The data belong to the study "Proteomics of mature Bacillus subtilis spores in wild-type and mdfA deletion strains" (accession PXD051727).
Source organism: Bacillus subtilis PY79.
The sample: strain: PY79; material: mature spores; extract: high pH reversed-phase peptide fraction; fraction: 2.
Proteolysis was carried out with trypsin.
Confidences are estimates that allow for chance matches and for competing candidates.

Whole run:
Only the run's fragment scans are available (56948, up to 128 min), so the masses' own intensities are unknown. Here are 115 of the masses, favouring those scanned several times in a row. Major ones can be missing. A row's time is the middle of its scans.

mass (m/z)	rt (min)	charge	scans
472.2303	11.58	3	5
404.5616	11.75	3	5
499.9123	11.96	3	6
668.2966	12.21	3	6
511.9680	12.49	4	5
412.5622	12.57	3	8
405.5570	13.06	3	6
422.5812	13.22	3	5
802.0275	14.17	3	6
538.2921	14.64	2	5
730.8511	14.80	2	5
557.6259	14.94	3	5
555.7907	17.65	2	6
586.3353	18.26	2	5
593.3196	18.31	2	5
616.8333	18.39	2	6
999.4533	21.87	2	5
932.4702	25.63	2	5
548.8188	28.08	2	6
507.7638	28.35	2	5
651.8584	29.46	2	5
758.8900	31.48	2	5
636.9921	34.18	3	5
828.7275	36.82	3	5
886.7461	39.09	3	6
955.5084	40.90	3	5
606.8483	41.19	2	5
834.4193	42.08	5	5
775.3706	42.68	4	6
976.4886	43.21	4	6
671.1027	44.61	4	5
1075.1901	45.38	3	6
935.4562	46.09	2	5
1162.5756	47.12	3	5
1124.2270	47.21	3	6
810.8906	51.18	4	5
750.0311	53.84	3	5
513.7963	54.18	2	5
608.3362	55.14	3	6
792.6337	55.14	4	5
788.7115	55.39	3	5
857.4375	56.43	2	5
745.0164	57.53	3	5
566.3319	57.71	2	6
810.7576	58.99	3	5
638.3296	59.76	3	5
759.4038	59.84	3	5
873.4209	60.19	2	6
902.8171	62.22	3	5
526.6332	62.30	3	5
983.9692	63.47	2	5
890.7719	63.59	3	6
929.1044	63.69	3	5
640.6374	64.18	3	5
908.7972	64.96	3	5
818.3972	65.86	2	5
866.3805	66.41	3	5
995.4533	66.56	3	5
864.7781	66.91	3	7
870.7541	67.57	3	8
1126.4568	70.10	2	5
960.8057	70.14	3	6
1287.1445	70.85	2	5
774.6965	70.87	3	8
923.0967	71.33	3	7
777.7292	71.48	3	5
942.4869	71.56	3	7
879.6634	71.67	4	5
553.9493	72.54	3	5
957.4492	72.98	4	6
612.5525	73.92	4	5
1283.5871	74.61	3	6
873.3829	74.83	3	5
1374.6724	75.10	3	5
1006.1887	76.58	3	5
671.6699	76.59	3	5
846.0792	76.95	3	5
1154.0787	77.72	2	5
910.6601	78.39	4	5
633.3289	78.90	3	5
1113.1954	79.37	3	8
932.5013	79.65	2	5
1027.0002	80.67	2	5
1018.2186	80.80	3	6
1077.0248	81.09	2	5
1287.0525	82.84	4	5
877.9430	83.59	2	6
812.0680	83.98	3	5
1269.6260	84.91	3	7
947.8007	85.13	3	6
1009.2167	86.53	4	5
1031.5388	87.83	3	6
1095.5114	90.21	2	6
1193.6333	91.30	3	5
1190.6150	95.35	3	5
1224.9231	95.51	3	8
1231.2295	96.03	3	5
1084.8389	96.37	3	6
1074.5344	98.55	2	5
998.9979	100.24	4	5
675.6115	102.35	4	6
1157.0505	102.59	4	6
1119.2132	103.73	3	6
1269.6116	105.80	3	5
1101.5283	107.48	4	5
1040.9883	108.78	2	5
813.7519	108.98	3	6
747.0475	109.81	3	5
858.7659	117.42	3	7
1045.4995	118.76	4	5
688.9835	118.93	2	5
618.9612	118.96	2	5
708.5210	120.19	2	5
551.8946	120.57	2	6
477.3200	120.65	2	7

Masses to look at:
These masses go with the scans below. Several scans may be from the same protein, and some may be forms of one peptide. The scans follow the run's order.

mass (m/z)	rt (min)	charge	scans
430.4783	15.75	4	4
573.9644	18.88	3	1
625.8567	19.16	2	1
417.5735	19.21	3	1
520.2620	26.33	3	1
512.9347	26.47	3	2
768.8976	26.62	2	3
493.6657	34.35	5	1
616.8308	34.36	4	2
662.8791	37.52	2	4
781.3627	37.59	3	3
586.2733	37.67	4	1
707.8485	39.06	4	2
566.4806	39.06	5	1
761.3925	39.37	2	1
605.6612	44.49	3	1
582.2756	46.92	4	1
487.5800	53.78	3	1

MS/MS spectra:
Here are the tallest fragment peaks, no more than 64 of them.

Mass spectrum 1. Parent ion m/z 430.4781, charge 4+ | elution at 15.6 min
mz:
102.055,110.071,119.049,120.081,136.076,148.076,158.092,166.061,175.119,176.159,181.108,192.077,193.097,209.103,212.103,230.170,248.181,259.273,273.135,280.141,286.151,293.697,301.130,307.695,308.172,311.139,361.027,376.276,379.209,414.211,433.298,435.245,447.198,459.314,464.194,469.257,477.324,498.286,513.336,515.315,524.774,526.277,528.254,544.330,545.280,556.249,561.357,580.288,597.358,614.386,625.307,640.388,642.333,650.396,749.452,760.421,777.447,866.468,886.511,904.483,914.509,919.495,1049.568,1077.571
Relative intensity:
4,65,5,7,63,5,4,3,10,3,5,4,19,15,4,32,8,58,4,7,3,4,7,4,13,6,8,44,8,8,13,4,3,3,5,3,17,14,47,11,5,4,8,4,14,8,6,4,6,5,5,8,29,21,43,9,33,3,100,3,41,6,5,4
Candidate: (tmt)-REVYHYPNQQR, 99%
Source protein: Laccase (cotA, P07788)
Fragment matches: 175.12 y1, 545.28 y4, 642.33 y5, 515.32 b2, 614.39 b3, 307.70 b3(2+), 777.45 b4, 914.51 b5, 1077.57 b6, 158.09 y1-17, 286.15 y2-17, 414.21 y3-17, 528.25 y4-17, 625.31 y5-17, 498.29 b2-17, 597.36 b3-17, 760.42 b4-17, 749.45 a4, 886.51 a5, 1049.57 a6, 464.19 int(YHY), 102.06 immonium E, 110.07 immonium H, 136.08 immonium Y, 230.17 whole tag

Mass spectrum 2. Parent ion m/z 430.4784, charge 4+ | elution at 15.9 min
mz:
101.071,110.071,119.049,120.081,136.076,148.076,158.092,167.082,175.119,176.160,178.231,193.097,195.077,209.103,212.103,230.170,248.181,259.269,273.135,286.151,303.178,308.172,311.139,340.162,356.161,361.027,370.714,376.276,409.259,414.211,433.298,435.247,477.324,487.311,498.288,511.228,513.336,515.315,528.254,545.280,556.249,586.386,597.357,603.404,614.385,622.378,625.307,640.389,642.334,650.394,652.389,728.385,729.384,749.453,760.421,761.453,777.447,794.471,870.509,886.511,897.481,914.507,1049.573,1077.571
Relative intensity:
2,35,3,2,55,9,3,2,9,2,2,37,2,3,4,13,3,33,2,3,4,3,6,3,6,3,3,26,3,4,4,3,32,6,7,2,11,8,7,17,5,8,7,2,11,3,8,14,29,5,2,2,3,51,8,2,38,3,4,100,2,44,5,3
The same precursor as scan 1 and at about the same time. Recurring here: that scan's b2, b3, b4, b5, b6, y1, y4 and y5.
Candidate: (tmt)-REVYHYPNQQR, 99%
Source protein: Laccase (cotA, P07788)
Fragment matches: 175.12 y1, 303.18 y2, 545.28 y4, 642.33 y5, 515.32 b2, 614.39 b3, 777.45 b4, 914.51 b5, 1077.57 b6, 158.09 y1-17, 286.15 y2-17, 414.21 y3-17, 528.25 y4-17, 625.31 y5-17, 498.29 b2-17, 597.36 b3-17, 760.42 b4-17, 897.48 b5-17, 586.39 a3, 749.45 a4, 886.51 a5, 1049.57 a6, 212.10 int(PN), 340.16 int(PNQ), 101.07 immonium Q, 110.07 immonium H, 136.08 immonium Y, 230.17 whole tag

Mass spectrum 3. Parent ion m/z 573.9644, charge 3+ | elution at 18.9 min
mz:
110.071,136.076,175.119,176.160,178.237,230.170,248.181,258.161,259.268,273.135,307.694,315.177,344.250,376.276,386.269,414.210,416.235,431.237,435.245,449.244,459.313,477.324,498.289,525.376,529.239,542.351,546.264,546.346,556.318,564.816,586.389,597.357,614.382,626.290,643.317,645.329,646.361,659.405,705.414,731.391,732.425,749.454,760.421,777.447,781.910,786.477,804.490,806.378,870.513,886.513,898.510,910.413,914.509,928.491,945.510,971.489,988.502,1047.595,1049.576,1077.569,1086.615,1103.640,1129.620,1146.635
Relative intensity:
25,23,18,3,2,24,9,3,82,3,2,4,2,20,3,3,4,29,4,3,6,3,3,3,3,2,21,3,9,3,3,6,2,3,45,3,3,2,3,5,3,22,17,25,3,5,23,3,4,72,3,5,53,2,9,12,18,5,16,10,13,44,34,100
Compared with scan 2, the neutral mass is about 0.99 Da heavier. The peaks in common include that scan's b3, b4, b5, b6 and y1. Moved by the same mass: scan 2's y4 to 546.26, y5 to 643.32.
Candidate: (tmt)-REVYHYPN(deam)QQR, 99%
Source protein: Laccase (cotA, P07788)
Fragment matches: 175.12 y1, 431.24 y3, 546.26 y4, 643.32 y5, 806.38 y6, 386.27 b1, 258.16 b2(2+), 614.38 b3, 307.69 b3(2+), 777.45 b4, 914.51 b5, 1077.57 b6, 645.33 b8(2+), 414.21 y3-17, 529.24 y4-17, 626.29 y5-17, 498.29 b2-17, 597.36 b3-17, 760.42 b4-17, 449.24 b5-17(2+), 586.39 a3, 749.45 a4, 886.51 a5, 1049.58 a6, 110.07 immonium H, 136.08 immonium Y, 230.17 whole tag

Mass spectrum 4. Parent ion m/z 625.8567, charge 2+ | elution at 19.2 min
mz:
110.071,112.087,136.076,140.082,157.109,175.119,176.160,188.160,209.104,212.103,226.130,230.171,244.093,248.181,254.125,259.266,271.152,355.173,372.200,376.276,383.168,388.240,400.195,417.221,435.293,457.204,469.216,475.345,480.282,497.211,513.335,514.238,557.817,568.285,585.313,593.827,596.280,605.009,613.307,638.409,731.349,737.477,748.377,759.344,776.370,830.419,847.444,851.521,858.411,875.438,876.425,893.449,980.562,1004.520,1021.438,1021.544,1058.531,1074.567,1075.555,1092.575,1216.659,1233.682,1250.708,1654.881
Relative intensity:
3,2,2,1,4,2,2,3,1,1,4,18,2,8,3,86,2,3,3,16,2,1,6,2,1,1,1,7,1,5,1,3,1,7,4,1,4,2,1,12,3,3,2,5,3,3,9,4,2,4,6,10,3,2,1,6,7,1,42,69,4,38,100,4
Candidate: RNENVYVK(tmt), 99%
Source protein: Laccase (cotA, P07788)
Fragment matches: 376.28 y1, 475.35 y2, 638.41 y3, 737.48 y4, 851.52 y5, 980.56 y6, 271.15 b2, 400.20 b3, 514.24 b4, 613.31 b5, 776.37 b6, 875.44 b7, 254.13 b2-17, 383.17 b3-17, 497.21 b4-17, 596.28 b5-17, 759.34 b6-17, 858.41 b7-17, 372.20 a3, 585.31 a5, 748.38 a6, 847.44 a7, 1250.71 precursor, 112.09 immonium R-17, 136.08 immonium Y, 230.17 whole tag

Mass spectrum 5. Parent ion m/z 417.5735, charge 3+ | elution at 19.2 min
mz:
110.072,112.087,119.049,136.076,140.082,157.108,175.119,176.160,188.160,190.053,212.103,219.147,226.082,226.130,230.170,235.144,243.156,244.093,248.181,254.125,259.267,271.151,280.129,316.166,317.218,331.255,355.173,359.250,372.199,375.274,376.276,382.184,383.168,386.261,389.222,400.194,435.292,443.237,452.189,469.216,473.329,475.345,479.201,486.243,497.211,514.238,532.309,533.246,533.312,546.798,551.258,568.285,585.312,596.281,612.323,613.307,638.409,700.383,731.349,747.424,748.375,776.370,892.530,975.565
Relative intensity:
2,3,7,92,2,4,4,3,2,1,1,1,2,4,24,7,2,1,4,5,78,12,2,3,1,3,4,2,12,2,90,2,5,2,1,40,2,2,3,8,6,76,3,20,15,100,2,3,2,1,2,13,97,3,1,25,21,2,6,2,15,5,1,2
Same neutral mass as scan 4, at another charge and at about the same time. Recurring here: scan 4's b2, b3, b4, b5, b6, y1, y2 and y3.
Candidate: RNENVYVK(tmt), 99%
Source protein: Laccase (cotA, P07788)
Fragment matches: 376.28 y1, 475.35 y2, 638.41 y3, 271.15 b2, 400.19 b3, 514.24 b4, 613.31 b5, 776.37 b6, 359.25 y1-17, 254.13 b2-17, 382.18 b3-18, 383.17 b3-17, 497.21 b4-17, 596.28 b5-17, 243.16 a2, 372.20 a3, 486.24 a4, 585.31 a5, 748.38 a6, 226.08 int(NE-18), 244.09 int(NE), 112.09 immonium R-17, 136.08 immonium Y, 230.17 whole tag

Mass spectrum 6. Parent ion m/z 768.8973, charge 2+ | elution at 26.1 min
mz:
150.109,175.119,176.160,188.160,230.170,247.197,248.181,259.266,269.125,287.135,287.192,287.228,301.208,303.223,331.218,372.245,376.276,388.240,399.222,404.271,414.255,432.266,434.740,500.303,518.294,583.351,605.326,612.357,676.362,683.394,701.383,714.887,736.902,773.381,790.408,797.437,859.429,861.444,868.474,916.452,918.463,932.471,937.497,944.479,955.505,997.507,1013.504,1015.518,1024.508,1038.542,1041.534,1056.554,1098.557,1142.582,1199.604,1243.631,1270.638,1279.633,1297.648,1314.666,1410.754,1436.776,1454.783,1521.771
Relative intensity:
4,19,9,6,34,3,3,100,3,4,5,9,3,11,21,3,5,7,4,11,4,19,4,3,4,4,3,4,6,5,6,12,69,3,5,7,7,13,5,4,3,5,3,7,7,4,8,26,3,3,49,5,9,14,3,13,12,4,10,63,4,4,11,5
Candidate: (tmt)-TTPM(ox)ANASTIER, 99%
Source protein: Large ribosomal subunit protein uL13 (rplM, P70974)
Fragment matches: 175.12 y1, 518.29 y4, 605.33 y5, 790.41 y7, 331.22 b1, 432.27 b2, 676.36 b4, 861.44 b6, 932.47 b7, 287.14 y2-17, 773.38 y7-17, 944.48 y9-64, 1041.53 y10-64, 1142.58 y11-64, 414.26 b2-18, 612.36 b4-64, 683.39 b5-64, 797.44 b6-64, 868.47 b7-64, 955.51 b8-64, 1056.55 b9-64, 303.22 a1, 404.27 a2, 736.90 precursor-64(2+), 230.17 whole tag

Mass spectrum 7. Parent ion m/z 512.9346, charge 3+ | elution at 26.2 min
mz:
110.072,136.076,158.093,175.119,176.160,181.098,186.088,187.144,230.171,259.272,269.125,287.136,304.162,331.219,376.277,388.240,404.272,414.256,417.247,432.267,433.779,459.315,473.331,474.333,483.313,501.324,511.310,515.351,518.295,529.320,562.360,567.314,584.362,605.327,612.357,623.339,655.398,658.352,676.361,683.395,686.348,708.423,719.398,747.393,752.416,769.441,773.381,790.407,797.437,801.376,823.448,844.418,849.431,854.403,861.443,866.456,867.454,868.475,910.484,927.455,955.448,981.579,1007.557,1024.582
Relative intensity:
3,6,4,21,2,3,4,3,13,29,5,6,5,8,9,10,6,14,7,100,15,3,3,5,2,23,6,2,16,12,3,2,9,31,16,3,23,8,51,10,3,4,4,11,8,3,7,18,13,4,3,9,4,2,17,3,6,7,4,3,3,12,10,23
The same neutral mass as scan 6, in a different charge state and at about the same time. Shared peaks include that scan's b1, b2, b4, b6, y1, y4, y5 and y7.
Candidate: (tmt)-TTPM(ox)ANASTIER, 99%
Source protein: Large ribosomal subunit protein uL13 (rplM, P70974)
Fragment matches: 175.12 y1, 304.16 y2, 417.25 y3, 518.30 y4, 605.33 y5, 790.41 y7, 331.22 b1, 432.27 b2, 529.32 b3, 676.36 b4, 747.39 b5, 861.44 b6, 158.09 y1-17, 287.14 y2-17, 773.38 y7-17, 414.26 b2-18, 511.31 b3-18, 612.36 b4-64, 683.40 b5-64, 797.44 b6-64, 868.48 b7-64, 404.27 a2, 501.32 a3, 719.40 a5, 186.09 int(AN), 230.17 whole tag

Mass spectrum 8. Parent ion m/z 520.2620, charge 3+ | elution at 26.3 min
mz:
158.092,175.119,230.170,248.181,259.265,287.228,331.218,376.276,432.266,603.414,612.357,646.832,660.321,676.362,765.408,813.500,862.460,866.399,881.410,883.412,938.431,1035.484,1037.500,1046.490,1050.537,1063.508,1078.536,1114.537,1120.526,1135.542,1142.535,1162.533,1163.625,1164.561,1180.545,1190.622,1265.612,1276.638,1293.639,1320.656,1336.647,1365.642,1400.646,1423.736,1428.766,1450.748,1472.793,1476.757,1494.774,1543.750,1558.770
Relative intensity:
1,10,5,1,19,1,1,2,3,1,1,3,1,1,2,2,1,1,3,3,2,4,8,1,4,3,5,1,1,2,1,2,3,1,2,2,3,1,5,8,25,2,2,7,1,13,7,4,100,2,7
Candidate: no reliable match

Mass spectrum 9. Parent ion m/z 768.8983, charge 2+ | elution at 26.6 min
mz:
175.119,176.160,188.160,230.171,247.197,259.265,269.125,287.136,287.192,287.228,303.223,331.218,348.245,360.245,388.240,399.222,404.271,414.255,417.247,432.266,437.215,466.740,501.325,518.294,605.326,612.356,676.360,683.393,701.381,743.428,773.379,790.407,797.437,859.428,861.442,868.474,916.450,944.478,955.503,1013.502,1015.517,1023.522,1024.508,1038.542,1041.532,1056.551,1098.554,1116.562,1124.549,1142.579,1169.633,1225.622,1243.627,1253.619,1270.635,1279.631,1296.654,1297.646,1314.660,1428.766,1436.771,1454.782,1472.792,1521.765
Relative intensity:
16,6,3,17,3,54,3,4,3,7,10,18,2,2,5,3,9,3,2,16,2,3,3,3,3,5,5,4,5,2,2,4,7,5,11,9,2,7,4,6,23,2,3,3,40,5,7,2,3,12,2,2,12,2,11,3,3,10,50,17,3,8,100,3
Same neutral mass as scan 7, at another charge and at about the same time. Recurring here: scan 7's b2, b4, b6, y1, y3, y4, y5 and y7.
Candidate: (tmt)-TTPM(ox)ANASTIER, 99%
Source protein: Large ribosomal subunit protein uL13 (rplM, P70974)
Fragment matches: 175.12 y1, 417.25 y3, 518.29 y4, 605.33 y5, 790.41 y7, 331.22 b1, 432.27 b2, 676.36 b4, 861.44 b6, 287.14 y2-17, 773.38 y7-17, 944.48 y9-64, 1041.53 y10-64, 1142.58 y11-64, 414.26 b2-18, 612.36 b4-64, 683.39 b5-64, 797.44 b6-64, 868.47 b7-64, 955.50 b8-64, 1056.55 b9-64, 1169.63 b10-64, 303.22 a1, 404.27 a2, 501.33 a3, 230.17 whole tag

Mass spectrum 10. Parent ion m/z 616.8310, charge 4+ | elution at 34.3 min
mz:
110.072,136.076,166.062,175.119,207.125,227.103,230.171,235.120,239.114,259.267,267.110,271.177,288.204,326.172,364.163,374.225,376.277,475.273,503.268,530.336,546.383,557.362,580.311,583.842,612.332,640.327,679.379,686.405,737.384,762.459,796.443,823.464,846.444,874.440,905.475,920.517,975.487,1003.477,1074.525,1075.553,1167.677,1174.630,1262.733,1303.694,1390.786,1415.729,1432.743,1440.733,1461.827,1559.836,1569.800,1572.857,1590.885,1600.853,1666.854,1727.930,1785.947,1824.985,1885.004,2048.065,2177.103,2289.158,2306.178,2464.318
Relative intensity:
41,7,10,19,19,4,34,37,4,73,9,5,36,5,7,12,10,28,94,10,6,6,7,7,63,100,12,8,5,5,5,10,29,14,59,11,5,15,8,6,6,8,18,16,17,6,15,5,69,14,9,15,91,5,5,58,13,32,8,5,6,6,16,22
Candidate: (tmt)-GSEHPHEAQK(tmt)PEVYELR, 99%
Source protein: Large ribosomal subunit protein uL13 (rplM, P70974)
Fragment matches: 175.12 y1, 288.20 y2, 580.31 y4, 679.38 y5, 905.48 y7, 1262.73 y8, 1390.79 y9, 1461.83 y10, 1590.89 y11, 1727.93 y12, 1824.99 y13, 374.23 b2, 503.27 b3, 640.33 b4, 737.38 b5, 874.44 b6, 1003.48 b7, 1074.53 b8, 1559.84 b10, 1785.95 b12, 1885.00 b13, 2048.07 b14, 2177.10 b15, 271.18 y2-17, 1572.86 y11-18, 475.27 a3, 846.44 a6, 975.49 a7, 612.33 precursor-18(4+), 2464.32 precursor, 207.13 int(HP-28), 227.10 int(PE), 235.12 int(HP), 239.11 int(EH-28), 267.11 int(EH), 326.17 int(PEV), 364.16 int(EHP), 557.36 int(AQK(tmt)), 686.41 int(EAQK(tmt)), 920.52 int(PHEAQK(tmt)), 110.07 immonium H, 136.08 immonium Y, 230.17 whole tag

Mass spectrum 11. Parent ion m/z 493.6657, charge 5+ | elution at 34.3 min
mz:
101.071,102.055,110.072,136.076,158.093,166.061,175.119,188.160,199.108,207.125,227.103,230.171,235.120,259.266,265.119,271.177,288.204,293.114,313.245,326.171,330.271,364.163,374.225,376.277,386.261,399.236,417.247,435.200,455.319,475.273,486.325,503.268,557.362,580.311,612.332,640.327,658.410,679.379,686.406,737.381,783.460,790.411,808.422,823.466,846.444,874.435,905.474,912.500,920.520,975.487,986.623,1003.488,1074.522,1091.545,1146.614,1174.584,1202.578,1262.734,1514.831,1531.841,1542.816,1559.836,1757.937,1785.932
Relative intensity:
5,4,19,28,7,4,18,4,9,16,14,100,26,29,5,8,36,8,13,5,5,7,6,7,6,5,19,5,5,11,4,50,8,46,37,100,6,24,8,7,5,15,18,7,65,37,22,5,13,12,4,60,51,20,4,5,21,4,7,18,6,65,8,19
The same neutral mass as scan 10, in a different charge state and at about the same time. Shared peaks include that scan's b10, b12, y1, y2, y4, y5, y7 and y8.
Candidate: (tmt)-GSEHPHEAQK(tmt)PEVYELR, 99%
Source protein: Large ribosomal subunit protein uL13 (rplM, P70974)
Fragment matches: 175.12 y1, 288.20 y2, 417.25 y3, 580.31 y4, 679.38 y5, 808.42 y6, 905.47 y7, 1262.73 y8, 374.23 b2, 503.27 b3, 640.33 b4, 737.38 b5, 874.44 b6, 1003.49 b7, 1074.52 b8, 1202.58 b9, 1559.84 b10, 1785.93 b12, 158.09 y1-17, 271.18 y2-17, 399.24 y3-18, 790.41 y6-18, 1542.82 b10-17, 475.27 a3, 612.33 a4, 846.44 a6, 975.49 a7, 1174.58 a9, 1531.84 a10, 1757.94 a12, 199.11 int(PE-28), 207.13 int(HP-28), 227.10 int(PE), 235.12 int(HP), 265.12 int(YE-28), 293.11 int(YE), 326.17 int(PEV), 364.16 int(EHP), 435.20 int(PHEA), 455.32 int(K(tmt)P), 486.33 int(QK(tmt)), 557.36 int(AQK(tmt)), 686.41 int(EAQK(tmt)), 920.52 int(PHEAQK(tmt)), 101.07 immonium Q, 102.06 immonium E, 110.07 immonium H, 136.08 immonium Y, 230.17 whole tag

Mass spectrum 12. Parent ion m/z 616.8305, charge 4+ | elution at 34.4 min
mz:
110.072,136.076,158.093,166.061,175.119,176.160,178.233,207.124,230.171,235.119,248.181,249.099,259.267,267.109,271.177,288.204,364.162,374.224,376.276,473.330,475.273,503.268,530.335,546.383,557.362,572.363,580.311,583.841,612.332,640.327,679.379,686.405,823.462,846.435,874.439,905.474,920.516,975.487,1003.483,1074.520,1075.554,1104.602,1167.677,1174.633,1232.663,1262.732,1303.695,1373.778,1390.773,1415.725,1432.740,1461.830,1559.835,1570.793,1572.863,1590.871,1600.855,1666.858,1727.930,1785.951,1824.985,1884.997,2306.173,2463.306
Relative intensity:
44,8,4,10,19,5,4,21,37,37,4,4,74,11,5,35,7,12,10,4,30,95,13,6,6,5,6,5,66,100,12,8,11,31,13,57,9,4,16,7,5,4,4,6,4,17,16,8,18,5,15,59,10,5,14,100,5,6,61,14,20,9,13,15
Same neutral mass as scan 11, at another charge and at about the same time. Shared peaks include that scan's b8, b10, y1, y2, y4, y5, y7 and y8.
Candidate: (tmt)-GSEHPHEAQK(tmt)PEVYELR, 99%
Source protein: Large ribosomal subunit protein uL13 (rplM, P70974)
Fragment matches: 175.12 y1, 288.20 y2, 580.31 y4, 679.38 y5, 905.47 y7, 1262.73 y8, 1461.83 y10, 1590.87 y11, 1727.93 y12, 1824.99 y13, 374.22 b2, 503.27 b3, 640.33 b4, 874.44 b6, 1003.48 b7, 1074.52 b8, 1559.84 b10, 1885.00 b13, 158.09 y1-17, 271.18 y2-17, 1572.86 y11-18, 475.27 a3, 975.49 a7, 612.33 precursor-18(4+), 1232.66 precursor(2+), 207.12 int(HP-28), 235.12 int(HP), 249.10 int(EH-18), 267.11 int(EH), 364.16 int(EHP), 557.36 int(AQK(tmt)), 686.41 int(EAQK(tmt)), 920.52 int(PHEAQK(tmt)), 110.07 immonium H, 136.08 immonium Y, 230.17 whole tag

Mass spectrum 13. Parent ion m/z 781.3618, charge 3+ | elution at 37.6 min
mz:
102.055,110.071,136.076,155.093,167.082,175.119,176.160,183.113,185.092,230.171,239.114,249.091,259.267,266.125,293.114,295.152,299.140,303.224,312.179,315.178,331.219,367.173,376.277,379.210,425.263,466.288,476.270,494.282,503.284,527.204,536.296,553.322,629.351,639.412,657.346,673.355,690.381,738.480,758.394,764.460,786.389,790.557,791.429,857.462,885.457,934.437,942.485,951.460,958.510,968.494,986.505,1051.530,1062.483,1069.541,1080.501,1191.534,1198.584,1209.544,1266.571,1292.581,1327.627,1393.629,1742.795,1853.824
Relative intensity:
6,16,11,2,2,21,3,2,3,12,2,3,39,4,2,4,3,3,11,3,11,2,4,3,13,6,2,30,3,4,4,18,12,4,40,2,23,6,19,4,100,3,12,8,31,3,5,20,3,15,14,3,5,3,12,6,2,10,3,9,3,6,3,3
Candidate: (tmt)-TYYEVTM(ox)EEC(cam)THQLHR, 99%
Source protein: Laccase (cotA, P07788)
Fragment matches: 175.12 y1, 312.18 y2, 425.26 y3, 553.32 y4, 690.38 y5, 791.43 y6, 951.46 y7, 1080.50 y8, 1209.54 y9, 331.22 b1, 494.28 b2, 657.35 b3, 786.39 b4, 885.46 b5, 986.51 b6, 295.15 y2-17, 536.30 y4-17, 673.36 y5-17, 934.44 y7-17, 1062.48 y8-18, 1191.53 y9-18, 1292.58 y10-64, 1393.63 y11-64, 476.27 b2-18, 968.49 b6-18, 1069.54 b7-64, 1198.58 b8-64, 1327.63 b9-64, 1853.82 b13-64, 303.22 a1, 466.29 a2, 629.35 a3, 758.39 a4, 857.46 a5, 958.51 a6, 239.11 int(TH), 249.09 int(TM(ox)), 266.13 int(HQ), 293.11 int(YE), 367.17 int(THQ), 379.21 int(HQL), 527.20 int(C(cam)THQ), 102.06 immonium E, 110.07 immonium H, 136.08 immonium Y, 230.17 whole tag

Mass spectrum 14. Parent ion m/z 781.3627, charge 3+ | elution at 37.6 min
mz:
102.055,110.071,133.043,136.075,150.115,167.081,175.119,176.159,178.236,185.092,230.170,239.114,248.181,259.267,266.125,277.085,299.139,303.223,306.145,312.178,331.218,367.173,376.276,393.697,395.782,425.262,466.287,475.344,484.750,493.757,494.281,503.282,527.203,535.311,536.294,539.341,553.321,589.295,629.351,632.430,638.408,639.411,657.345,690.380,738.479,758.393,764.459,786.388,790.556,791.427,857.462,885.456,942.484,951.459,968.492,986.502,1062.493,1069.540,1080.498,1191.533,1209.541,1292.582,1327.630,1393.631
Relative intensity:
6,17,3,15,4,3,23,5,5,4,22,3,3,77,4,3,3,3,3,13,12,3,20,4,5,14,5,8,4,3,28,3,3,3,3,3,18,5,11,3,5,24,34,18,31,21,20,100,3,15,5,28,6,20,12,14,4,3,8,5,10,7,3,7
The same precursor as scan 13 and at about the same time. The peaks in common include scan 13's y2, y3, y4, y5, y6, y7, y8 and y9.
Candidate: (tmt)-TYYEVTM(ox)EEC(cam)THQLHR, 99%
Source protein: Laccase (cotA, P07788)
Fragment matches: 175.12 y1, 312.18 y2, 425.26 y3, 553.32 y4, 690.38 y5, 791.43 y6, 951.46 y7, 1080.50 y8, 1209.54 y9, 331.22 b1, 494.28 b2, 657.35 b3, 786.39 b4, 885.46 b5, 986.50 b6, 535.31 y4-18, 536.29 y4-17, 1062.49 y8-18, 1191.53 y9-18, 1292.58 y10-64, 1393.63 y11-64, 968.49 b6-18, 1069.54 b7-64, 1327.63 b9-64, 303.22 a1, 466.29 a2, 629.35 a3, 758.39 a4, 857.46 a5, 239.11 int(TH), 266.13 int(HQ), 277.09 int(M(ox)E), 367.17 int(THQ), 527.20 int(C(cam)THQ), 102.06 immonium E, 110.07 immonium H, 133.04 immonium C(cam), 136.08 immonium Y, 230.17 whole tag

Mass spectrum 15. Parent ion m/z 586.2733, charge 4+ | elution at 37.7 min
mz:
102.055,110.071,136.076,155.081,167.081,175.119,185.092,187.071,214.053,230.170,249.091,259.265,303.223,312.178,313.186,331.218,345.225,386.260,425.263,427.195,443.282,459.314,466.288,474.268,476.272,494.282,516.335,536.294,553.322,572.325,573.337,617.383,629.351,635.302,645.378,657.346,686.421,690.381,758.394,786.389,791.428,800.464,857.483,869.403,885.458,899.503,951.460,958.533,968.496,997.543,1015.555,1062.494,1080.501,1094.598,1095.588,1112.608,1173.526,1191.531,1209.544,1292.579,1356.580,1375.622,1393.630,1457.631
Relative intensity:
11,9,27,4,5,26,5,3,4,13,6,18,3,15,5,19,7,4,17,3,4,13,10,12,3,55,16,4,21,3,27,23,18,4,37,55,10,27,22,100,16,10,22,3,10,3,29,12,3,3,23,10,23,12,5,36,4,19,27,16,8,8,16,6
The same neutral mass as scan 13, at another charge and at about the same time. The peaks in common include scan 13's y2, y3, y4, y5, y6, y7, y8 and y9.
Candidate: (tmt)-TYYEVTM(ox)EEC(cam)THQLHR, 99%
Source protein: Laccase (cotA, P07788)
Fragment matches: 175.12 y1, 312.18 y2, 425.26 y3, 553.32 y4, 690.38 y5, 791.43 y6, 951.46 y7, 1080.50 y8, 1209.54 y9, 1356.58 y10, 1457.63 y11, 331.22 b1, 494.28 b2, 657.35 b3, 786.39 b4, 885.46 b5, 536.29 y4-17, 1062.49 y8-18, 1191.53 y9-18, 1292.58 y10-64, 1393.63 y11-64, 476.27 b2-18, 968.50 b6-18, 303.22 a1, 466.29 a2, 629.35 a3, 758.39 a4, 249.09 int(TM(ox)), 102.06 immonium E, 110.07 immonium H, 136.08 immonium Y, 230.17 whole tag

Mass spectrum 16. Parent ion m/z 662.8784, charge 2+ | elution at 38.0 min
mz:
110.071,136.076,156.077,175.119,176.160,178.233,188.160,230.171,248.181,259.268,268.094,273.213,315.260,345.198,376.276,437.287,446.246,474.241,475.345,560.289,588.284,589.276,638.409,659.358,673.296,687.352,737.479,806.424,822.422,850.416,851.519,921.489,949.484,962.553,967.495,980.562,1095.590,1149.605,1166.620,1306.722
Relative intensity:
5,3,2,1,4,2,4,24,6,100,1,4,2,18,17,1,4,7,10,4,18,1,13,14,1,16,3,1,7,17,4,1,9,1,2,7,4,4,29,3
Compared with scan 4, this peptide measures about 74.04 Da heavier. The peaks in common include scan 4's y1, y2, y3, y4, y5 and y6. Shifted by that mass: scan 4's b2 to 345.20 (b1 here), b3 to 474.24 (b2 here), b4 to 588.28 (b3 here), b5 to 687.35 (b4 here), b6 to 850.42 (b5 here).
Candidate: (tmt)-N(deam)ENVYVK(tmt), 99%
Source protein: Laccase (cotA, P07788)
Fragment matches: 376.28 y1, 475.35 y2, 638.41 y3, 737.48 y4, 851.52 y5, 980.56 y6, 345.20 b1, 474.24 b2, 588.28 b3, 687.35 b4, 850.42 b5, 949.48 b6, 962.55 y6-18, 446.25 a2, 560.29 a3, 659.36 a4, 822.42 a5, 921.49 a6, 136.08 immonium Y, 230.17 whole tag

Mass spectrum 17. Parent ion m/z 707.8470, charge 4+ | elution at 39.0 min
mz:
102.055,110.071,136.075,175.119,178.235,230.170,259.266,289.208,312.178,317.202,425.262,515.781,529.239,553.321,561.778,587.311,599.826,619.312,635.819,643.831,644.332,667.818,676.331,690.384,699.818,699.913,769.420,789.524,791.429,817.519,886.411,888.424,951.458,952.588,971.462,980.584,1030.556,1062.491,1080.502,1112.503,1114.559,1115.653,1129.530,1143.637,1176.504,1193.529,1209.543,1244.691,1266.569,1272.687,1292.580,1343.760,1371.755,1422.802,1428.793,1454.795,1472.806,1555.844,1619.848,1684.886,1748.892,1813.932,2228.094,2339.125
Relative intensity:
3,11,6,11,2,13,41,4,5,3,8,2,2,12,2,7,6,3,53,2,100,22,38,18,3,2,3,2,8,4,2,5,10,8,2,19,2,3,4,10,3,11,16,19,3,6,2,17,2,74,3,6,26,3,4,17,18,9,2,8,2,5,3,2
Compared with scan 14, this peptide measures about 486.29 Da heavier. Shared peaks include scan 14's y2, y3, y4, y5, y6, y7, y8 and y9. Moved by the same mass: scan 14's b1 to 817.52 (b3 here), b2 to 980.58 (b4 here), b3 to 1143.64 (b5 here), b4 to 1272.69 (b6 here), b5 to 1371.76 (b7 here).
Candidate: (tmt)-EK(tmt)TYYEVTM(ox)EEC(cam)THQLHR, 99%
Source protein: Laccase (cotA, P07788)
Fragment matches: 175.12 y1, 312.18 y2, 425.26 y3, 553.32 y4, 690.38 y5, 791.43 y6, 951.46 y7, 1080.50 y8, 1209.54 y9, 817.52 b3, 980.58 b4, 1143.64 b5, 1272.69 b6, 1371.76 b7, 1472.81 b8, 1619.85 b9, 1748.89 b10, 1062.49 y8-18, 1292.58 y10-64, 1454.80 b8-18, 1555.84 b9-64, 1684.89 b10-64, 1813.93 b11-64, 1129.53 b14-18(2+), 789.52 a3, 952.59 a4, 1115.65 a5, 1244.69 a6, 1343.76 a7, 102.06 immonium E, 110.07 immonium H, 136.08 immonium Y, 230.17 whole tag

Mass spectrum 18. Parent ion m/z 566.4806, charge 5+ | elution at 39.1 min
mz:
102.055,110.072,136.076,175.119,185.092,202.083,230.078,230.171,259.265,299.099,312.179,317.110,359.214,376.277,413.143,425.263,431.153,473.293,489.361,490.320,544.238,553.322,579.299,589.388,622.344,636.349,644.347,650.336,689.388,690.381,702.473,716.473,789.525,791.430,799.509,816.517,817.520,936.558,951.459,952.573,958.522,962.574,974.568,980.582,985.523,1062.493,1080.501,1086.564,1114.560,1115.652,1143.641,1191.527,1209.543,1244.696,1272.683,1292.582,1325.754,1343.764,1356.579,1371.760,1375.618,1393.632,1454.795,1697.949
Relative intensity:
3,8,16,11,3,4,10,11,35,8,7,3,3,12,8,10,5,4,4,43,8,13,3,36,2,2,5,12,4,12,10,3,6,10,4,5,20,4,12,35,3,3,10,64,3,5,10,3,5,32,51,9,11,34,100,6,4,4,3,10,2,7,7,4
The same neutral mass as scan 17, at another charge and at about the same time. The peaks in common include that scan's y2, y3, y4, y5, y6, y7, y8 and y9.
Candidate: (tmt)-EK(tmt)TYYEVTM(ox)EEC(cam)THQLHR, 99%
Source protein: Laccase (cotA, P07788)
Fragment matches: 175.12 y1, 312.18 y2, 425.26 y3, 553.32 y4, 690.38 y5, 791.43 y6, 951.46 y7, 1080.50 y8, 1209.54 y9, 1356.58 y10, 359.21 b1, 716.47 b2, 817.52 b3, 980.58 b4, 1143.64 b5, 1272.68 b6, 1371.76 b7, 1062.49 y8-18, 1191.53 y9-18, 1292.58 y10-64, 1393.63 y11-64, 799.51 b3-18, 962.57 b4-18, 1454.80 b8-18, 789.53 a3, 1115.65 a5, 1244.70 a6, 1343.76 a7, 102.06 immonium E, 110.07 immonium H, 136.08 immonium Y, 230.17 whole tag

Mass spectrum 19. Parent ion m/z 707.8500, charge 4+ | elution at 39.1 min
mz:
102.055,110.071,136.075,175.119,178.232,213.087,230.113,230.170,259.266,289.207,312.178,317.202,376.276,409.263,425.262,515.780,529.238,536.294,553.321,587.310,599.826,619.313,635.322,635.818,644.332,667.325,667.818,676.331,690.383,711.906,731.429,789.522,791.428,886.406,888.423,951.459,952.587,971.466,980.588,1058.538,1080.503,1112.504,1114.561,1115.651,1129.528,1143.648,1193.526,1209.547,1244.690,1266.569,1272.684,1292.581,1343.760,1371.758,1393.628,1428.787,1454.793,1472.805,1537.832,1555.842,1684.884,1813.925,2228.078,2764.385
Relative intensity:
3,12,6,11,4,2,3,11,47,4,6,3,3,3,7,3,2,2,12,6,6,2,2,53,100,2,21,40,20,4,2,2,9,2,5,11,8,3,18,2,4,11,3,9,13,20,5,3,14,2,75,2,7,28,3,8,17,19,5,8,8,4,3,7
The same neutral mass as scan 18, at another charge and at about the same time. The peaks in common include that scan's y2, y3, y4, y5, y6, y7, y8 and y9.
Candidate: (tmt)-EK(tmt)TYYEVTM(ox)EEC(cam)THQLHR, 99%
Source protein: Laccase (cotA, P07788)
Fragment matches: 175.12 y1, 312.18 y2, 425.26 y3, 553.32 y4, 690.38 y5, 791.43 y6, 951.46 y7, 1080.50 y8, 1209.55 y9, 409.26 b3(2+), 980.59 b4, 1143.65 b5, 1272.68 b6, 1371.76 b7, 1472.81 b8, 536.29 y4-17, 1292.58 y10-64, 1393.63 y11-64, 1454.79 b8-18, 1555.84 b9-64, 1684.88 b10-64, 1813.93 b11-64, 1129.53 b14-18(2+), 789.52 a3, 952.59 a4, 1115.65 a5, 1244.69 a6, 1343.76 a7, 102.06 immonium E, 110.07 immonium H, 136.08 immonium Y, 230.17 whole tag

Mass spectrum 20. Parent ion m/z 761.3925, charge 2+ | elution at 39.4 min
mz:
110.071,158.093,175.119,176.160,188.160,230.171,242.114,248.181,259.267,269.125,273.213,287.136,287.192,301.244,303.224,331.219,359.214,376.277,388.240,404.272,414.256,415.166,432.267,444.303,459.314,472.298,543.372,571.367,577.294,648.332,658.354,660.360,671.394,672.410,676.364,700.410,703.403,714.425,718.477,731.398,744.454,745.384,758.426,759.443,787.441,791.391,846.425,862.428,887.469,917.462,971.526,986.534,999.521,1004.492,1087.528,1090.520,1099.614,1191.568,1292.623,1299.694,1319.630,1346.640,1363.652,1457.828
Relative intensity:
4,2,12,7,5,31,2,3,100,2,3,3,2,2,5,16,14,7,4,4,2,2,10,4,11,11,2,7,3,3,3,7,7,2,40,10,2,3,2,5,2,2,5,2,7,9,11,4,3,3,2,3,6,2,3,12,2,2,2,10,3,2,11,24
Against scan 6, the neutral mass is about 15.01 Da lighter. The peaks in common include scan 6's b1, b2 and y1. Shifted by that mass: that scan's b6 to 846.43, b7 to 917.46.
Candidate: (tmt)-TTPMAN(deam)ASTIER, 99%
Source protein: Large ribosomal subunit protein uL13 (rplM, P70974)
Fragment matches: 175.12 y1, 676.36 y6, 791.39 y7, 862.43 y8, 1090.52 y10, 1191.57 y11, 331.22 b1, 432.27 b2, 660.36 b4, 731.40 b5, 846.43 b6, 917.46 b7, 1004.49 b8, 158.09 y1-17, 287.14 y2-17, 658.35 y6-18, 414.26 b2-18, 1087.53 b9-18, 303.22 a1, 404.27 a2, 703.40 a5, 415.17 int(PMAN(deam)), 230.17 whole tag

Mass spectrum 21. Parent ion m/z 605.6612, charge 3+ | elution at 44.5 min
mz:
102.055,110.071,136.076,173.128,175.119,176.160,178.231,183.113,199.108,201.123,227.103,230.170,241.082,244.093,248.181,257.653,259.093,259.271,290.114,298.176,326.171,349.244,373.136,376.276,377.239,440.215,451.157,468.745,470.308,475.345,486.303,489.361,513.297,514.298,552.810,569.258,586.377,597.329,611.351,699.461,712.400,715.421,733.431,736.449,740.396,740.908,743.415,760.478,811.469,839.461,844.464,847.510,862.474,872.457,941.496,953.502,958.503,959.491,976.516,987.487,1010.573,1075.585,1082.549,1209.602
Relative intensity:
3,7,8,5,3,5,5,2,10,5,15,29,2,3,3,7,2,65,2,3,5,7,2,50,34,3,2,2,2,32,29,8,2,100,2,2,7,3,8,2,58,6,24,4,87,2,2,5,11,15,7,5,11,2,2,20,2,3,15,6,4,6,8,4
Candidate: (tmt)-FHPEVNEEEVK(tmt), 99%
Source protein: Catabolic NAD-specific glutamate dehydrogenase RocG (rocG, P39633)
Fragment matches: 376.28 y1, 475.35 y2, 733.43 y4, 862.47 y5, 976.52 y6, 1075.59 y7, 377.24 b1, 514.30 b2, 257.65 b2(2+), 611.35 b3, 740.40 b4, 839.46 b5, 953.50 b6, 1082.55 b7, 586.38 y3-18, 715.42 y4-18, 844.46 y5-18, 958.50 y6-18, 959.49 y6-17, 468.75 b6-17(2+), 349.24 a1, 486.30 a2, 712.40 a4, 811.47 a5, 199.11 int(PE-28), 227.10 int(PE), 241.08 int(EE-18), 244.09 int(NE), 259.09 int(EE), 326.17 int(PEV), 373.14 int(NEE), 440.22 int(PEVN), 569.26 int(PEVNE), 102.06 immonium E, 110.07 immonium H, 230.17 whole tag

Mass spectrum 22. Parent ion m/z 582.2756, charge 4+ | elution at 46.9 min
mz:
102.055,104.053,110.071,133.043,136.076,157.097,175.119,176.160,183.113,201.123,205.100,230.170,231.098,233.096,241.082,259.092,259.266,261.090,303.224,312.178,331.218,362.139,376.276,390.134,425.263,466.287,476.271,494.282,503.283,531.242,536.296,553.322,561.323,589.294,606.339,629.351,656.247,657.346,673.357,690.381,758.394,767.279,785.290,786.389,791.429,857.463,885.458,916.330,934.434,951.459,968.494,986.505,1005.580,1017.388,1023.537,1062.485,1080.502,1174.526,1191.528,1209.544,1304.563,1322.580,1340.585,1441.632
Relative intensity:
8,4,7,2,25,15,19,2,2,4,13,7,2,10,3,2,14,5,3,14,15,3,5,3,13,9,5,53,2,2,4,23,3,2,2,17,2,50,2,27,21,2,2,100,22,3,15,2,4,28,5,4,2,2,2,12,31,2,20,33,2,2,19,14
Relative to scan 13, this peptide measures about 15.99 Da lighter. Recurring here: that scan's y2, y3, y4, y5, y6, y7, y8 and y9.
Candidate: (tmt)-TYYEVTMEEC(cam)THQLHR, 99%
Source protein: Laccase (cotA, P07788)
Fragment matches: 175.12 y1, 312.18 y2, 425.26 y3, 553.32 y4, 690.38 y5, 791.43 y6, 951.46 y7, 1080.50 y8, 1209.54 y9, 1340.59 y10, 1441.63 y11, 331.22 b1, 494.28 b2, 657.35 b3, 786.39 b4, 885.46 b5, 986.51 b6, 536.30 y4-17, 673.36 y5-17, 934.43 y7-17, 1062.49 y8-18, 1191.53 y9-18, 1322.58 y10-18, 476.27 b2-18, 968.49 b6-18, 303.22 a1, 466.29 a2, 629.35 a3, 758.39 a4, 857.46 a5, 183.11 int(VT-18), 201.12 int(VT), 205.10 int(TM-28), 231.10 int(EE-28), 233.10 int(TM), 241.08 int(EE-18), 259.09 int(EE), 261.09 int(ME), 362.14 int(TME), 390.13 int(MEE), 102.06 immonium E, 104.05 immonium M, 110.07 immonium H, 133.04 immonium C(cam), 136.08 immonium Y, 230.17 whole tag

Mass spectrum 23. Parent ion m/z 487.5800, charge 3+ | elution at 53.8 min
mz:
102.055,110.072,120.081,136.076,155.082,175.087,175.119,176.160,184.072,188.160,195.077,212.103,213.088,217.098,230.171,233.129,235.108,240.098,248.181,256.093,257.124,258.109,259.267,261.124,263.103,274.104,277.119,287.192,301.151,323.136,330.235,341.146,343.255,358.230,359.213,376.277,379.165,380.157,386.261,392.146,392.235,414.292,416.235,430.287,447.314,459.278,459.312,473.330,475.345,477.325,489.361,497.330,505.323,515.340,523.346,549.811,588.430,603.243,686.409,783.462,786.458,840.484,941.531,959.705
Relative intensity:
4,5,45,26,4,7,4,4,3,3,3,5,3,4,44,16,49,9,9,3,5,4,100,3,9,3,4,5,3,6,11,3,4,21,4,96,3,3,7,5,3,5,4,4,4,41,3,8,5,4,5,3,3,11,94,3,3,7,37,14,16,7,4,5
Candidate: DFEQTGPYFK(tmt), 99%
Source protein: Laccase (cotA, P07788)
Fragment matches: 376.28 y1, 523.35 y2, 686.41 y3, 783.46 y4, 392.24 y4(2+), 840.48 y5, 941.53 y6, 263.10 b2, 392.15 b3, 603.24 b5-18, 235.11 a2, 155.08 int(GP), 233.13 int(PY-28), 240.10 int(EQ-18), 258.11 int(EQ), 261.12 int(PY), 277.12 int(FE), 102.06 immonium E, 120.08 immonium F, 136.08 immonium Y, 230.17 whole tag

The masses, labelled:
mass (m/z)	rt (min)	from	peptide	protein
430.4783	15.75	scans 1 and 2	(tmt)-REVYHYPNQQR	cotA
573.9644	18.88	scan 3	(tmt)-REVYHYPN(deam)QQR	cotA
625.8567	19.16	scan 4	RNENVYVK(tmt)	cotA
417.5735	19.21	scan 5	RNENVYVK(tmt)	cotA
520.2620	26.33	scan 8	not assigned	-
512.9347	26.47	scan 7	(tmt)-TTPM(ox)ANASTIER	rplM
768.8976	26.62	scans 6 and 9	(tmt)-TTPM(ox)ANASTIER	rplM
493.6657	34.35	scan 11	(tmt)-GSEHPHEAQK(tmt)PEVYELR	rplM
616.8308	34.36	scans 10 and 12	(tmt)-GSEHPHEAQK(tmt)PEVYELR	rplM
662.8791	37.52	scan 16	(tmt)-N(deam)ENVYVK(tmt)	cotA
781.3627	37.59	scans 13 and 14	(tmt)-TYYEVTM(ox)EEC(cam)THQLHR	cotA
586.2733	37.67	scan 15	(tmt)-TYYEVTM(ox)EEC(cam)THQLHR	cotA
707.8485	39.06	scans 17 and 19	(tmt)-EK(tmt)TYYEVTM(ox)EEC(cam)THQLHR	cotA
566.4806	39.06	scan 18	(tmt)-EK(tmt)TYYEVTM(ox)EEC(cam)THQLHR	cotA
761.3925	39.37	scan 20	(tmt)-TTPMAN(deam)ASTIER	rplM
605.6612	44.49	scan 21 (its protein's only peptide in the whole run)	(tmt)-FHPEVNEEEVK(tmt)	rocG (rests on one peptide)
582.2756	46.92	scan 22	(tmt)-TYYEVTMEEC(cam)THQLHR	cotA
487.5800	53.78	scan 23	DFEQTGPYFK(tmt)	cotA

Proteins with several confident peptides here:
- Scans 1, 2, 3, 4, 5, 13, 14, 15, 16, 17, 18, 19, 22 and 23: 6 peptides of Laccase (cotA, P07788). These scans cover residues 24-41, 64-71 and 126-146 of its 513 residues.
- Scans 6, 7, 9, 10, 11, 12 and 20: 2 peptides of Large ribosomal subunit protein uL13 (rplM, P70974). These scans cover residues 3-14 and 128-144 of its 145 residues.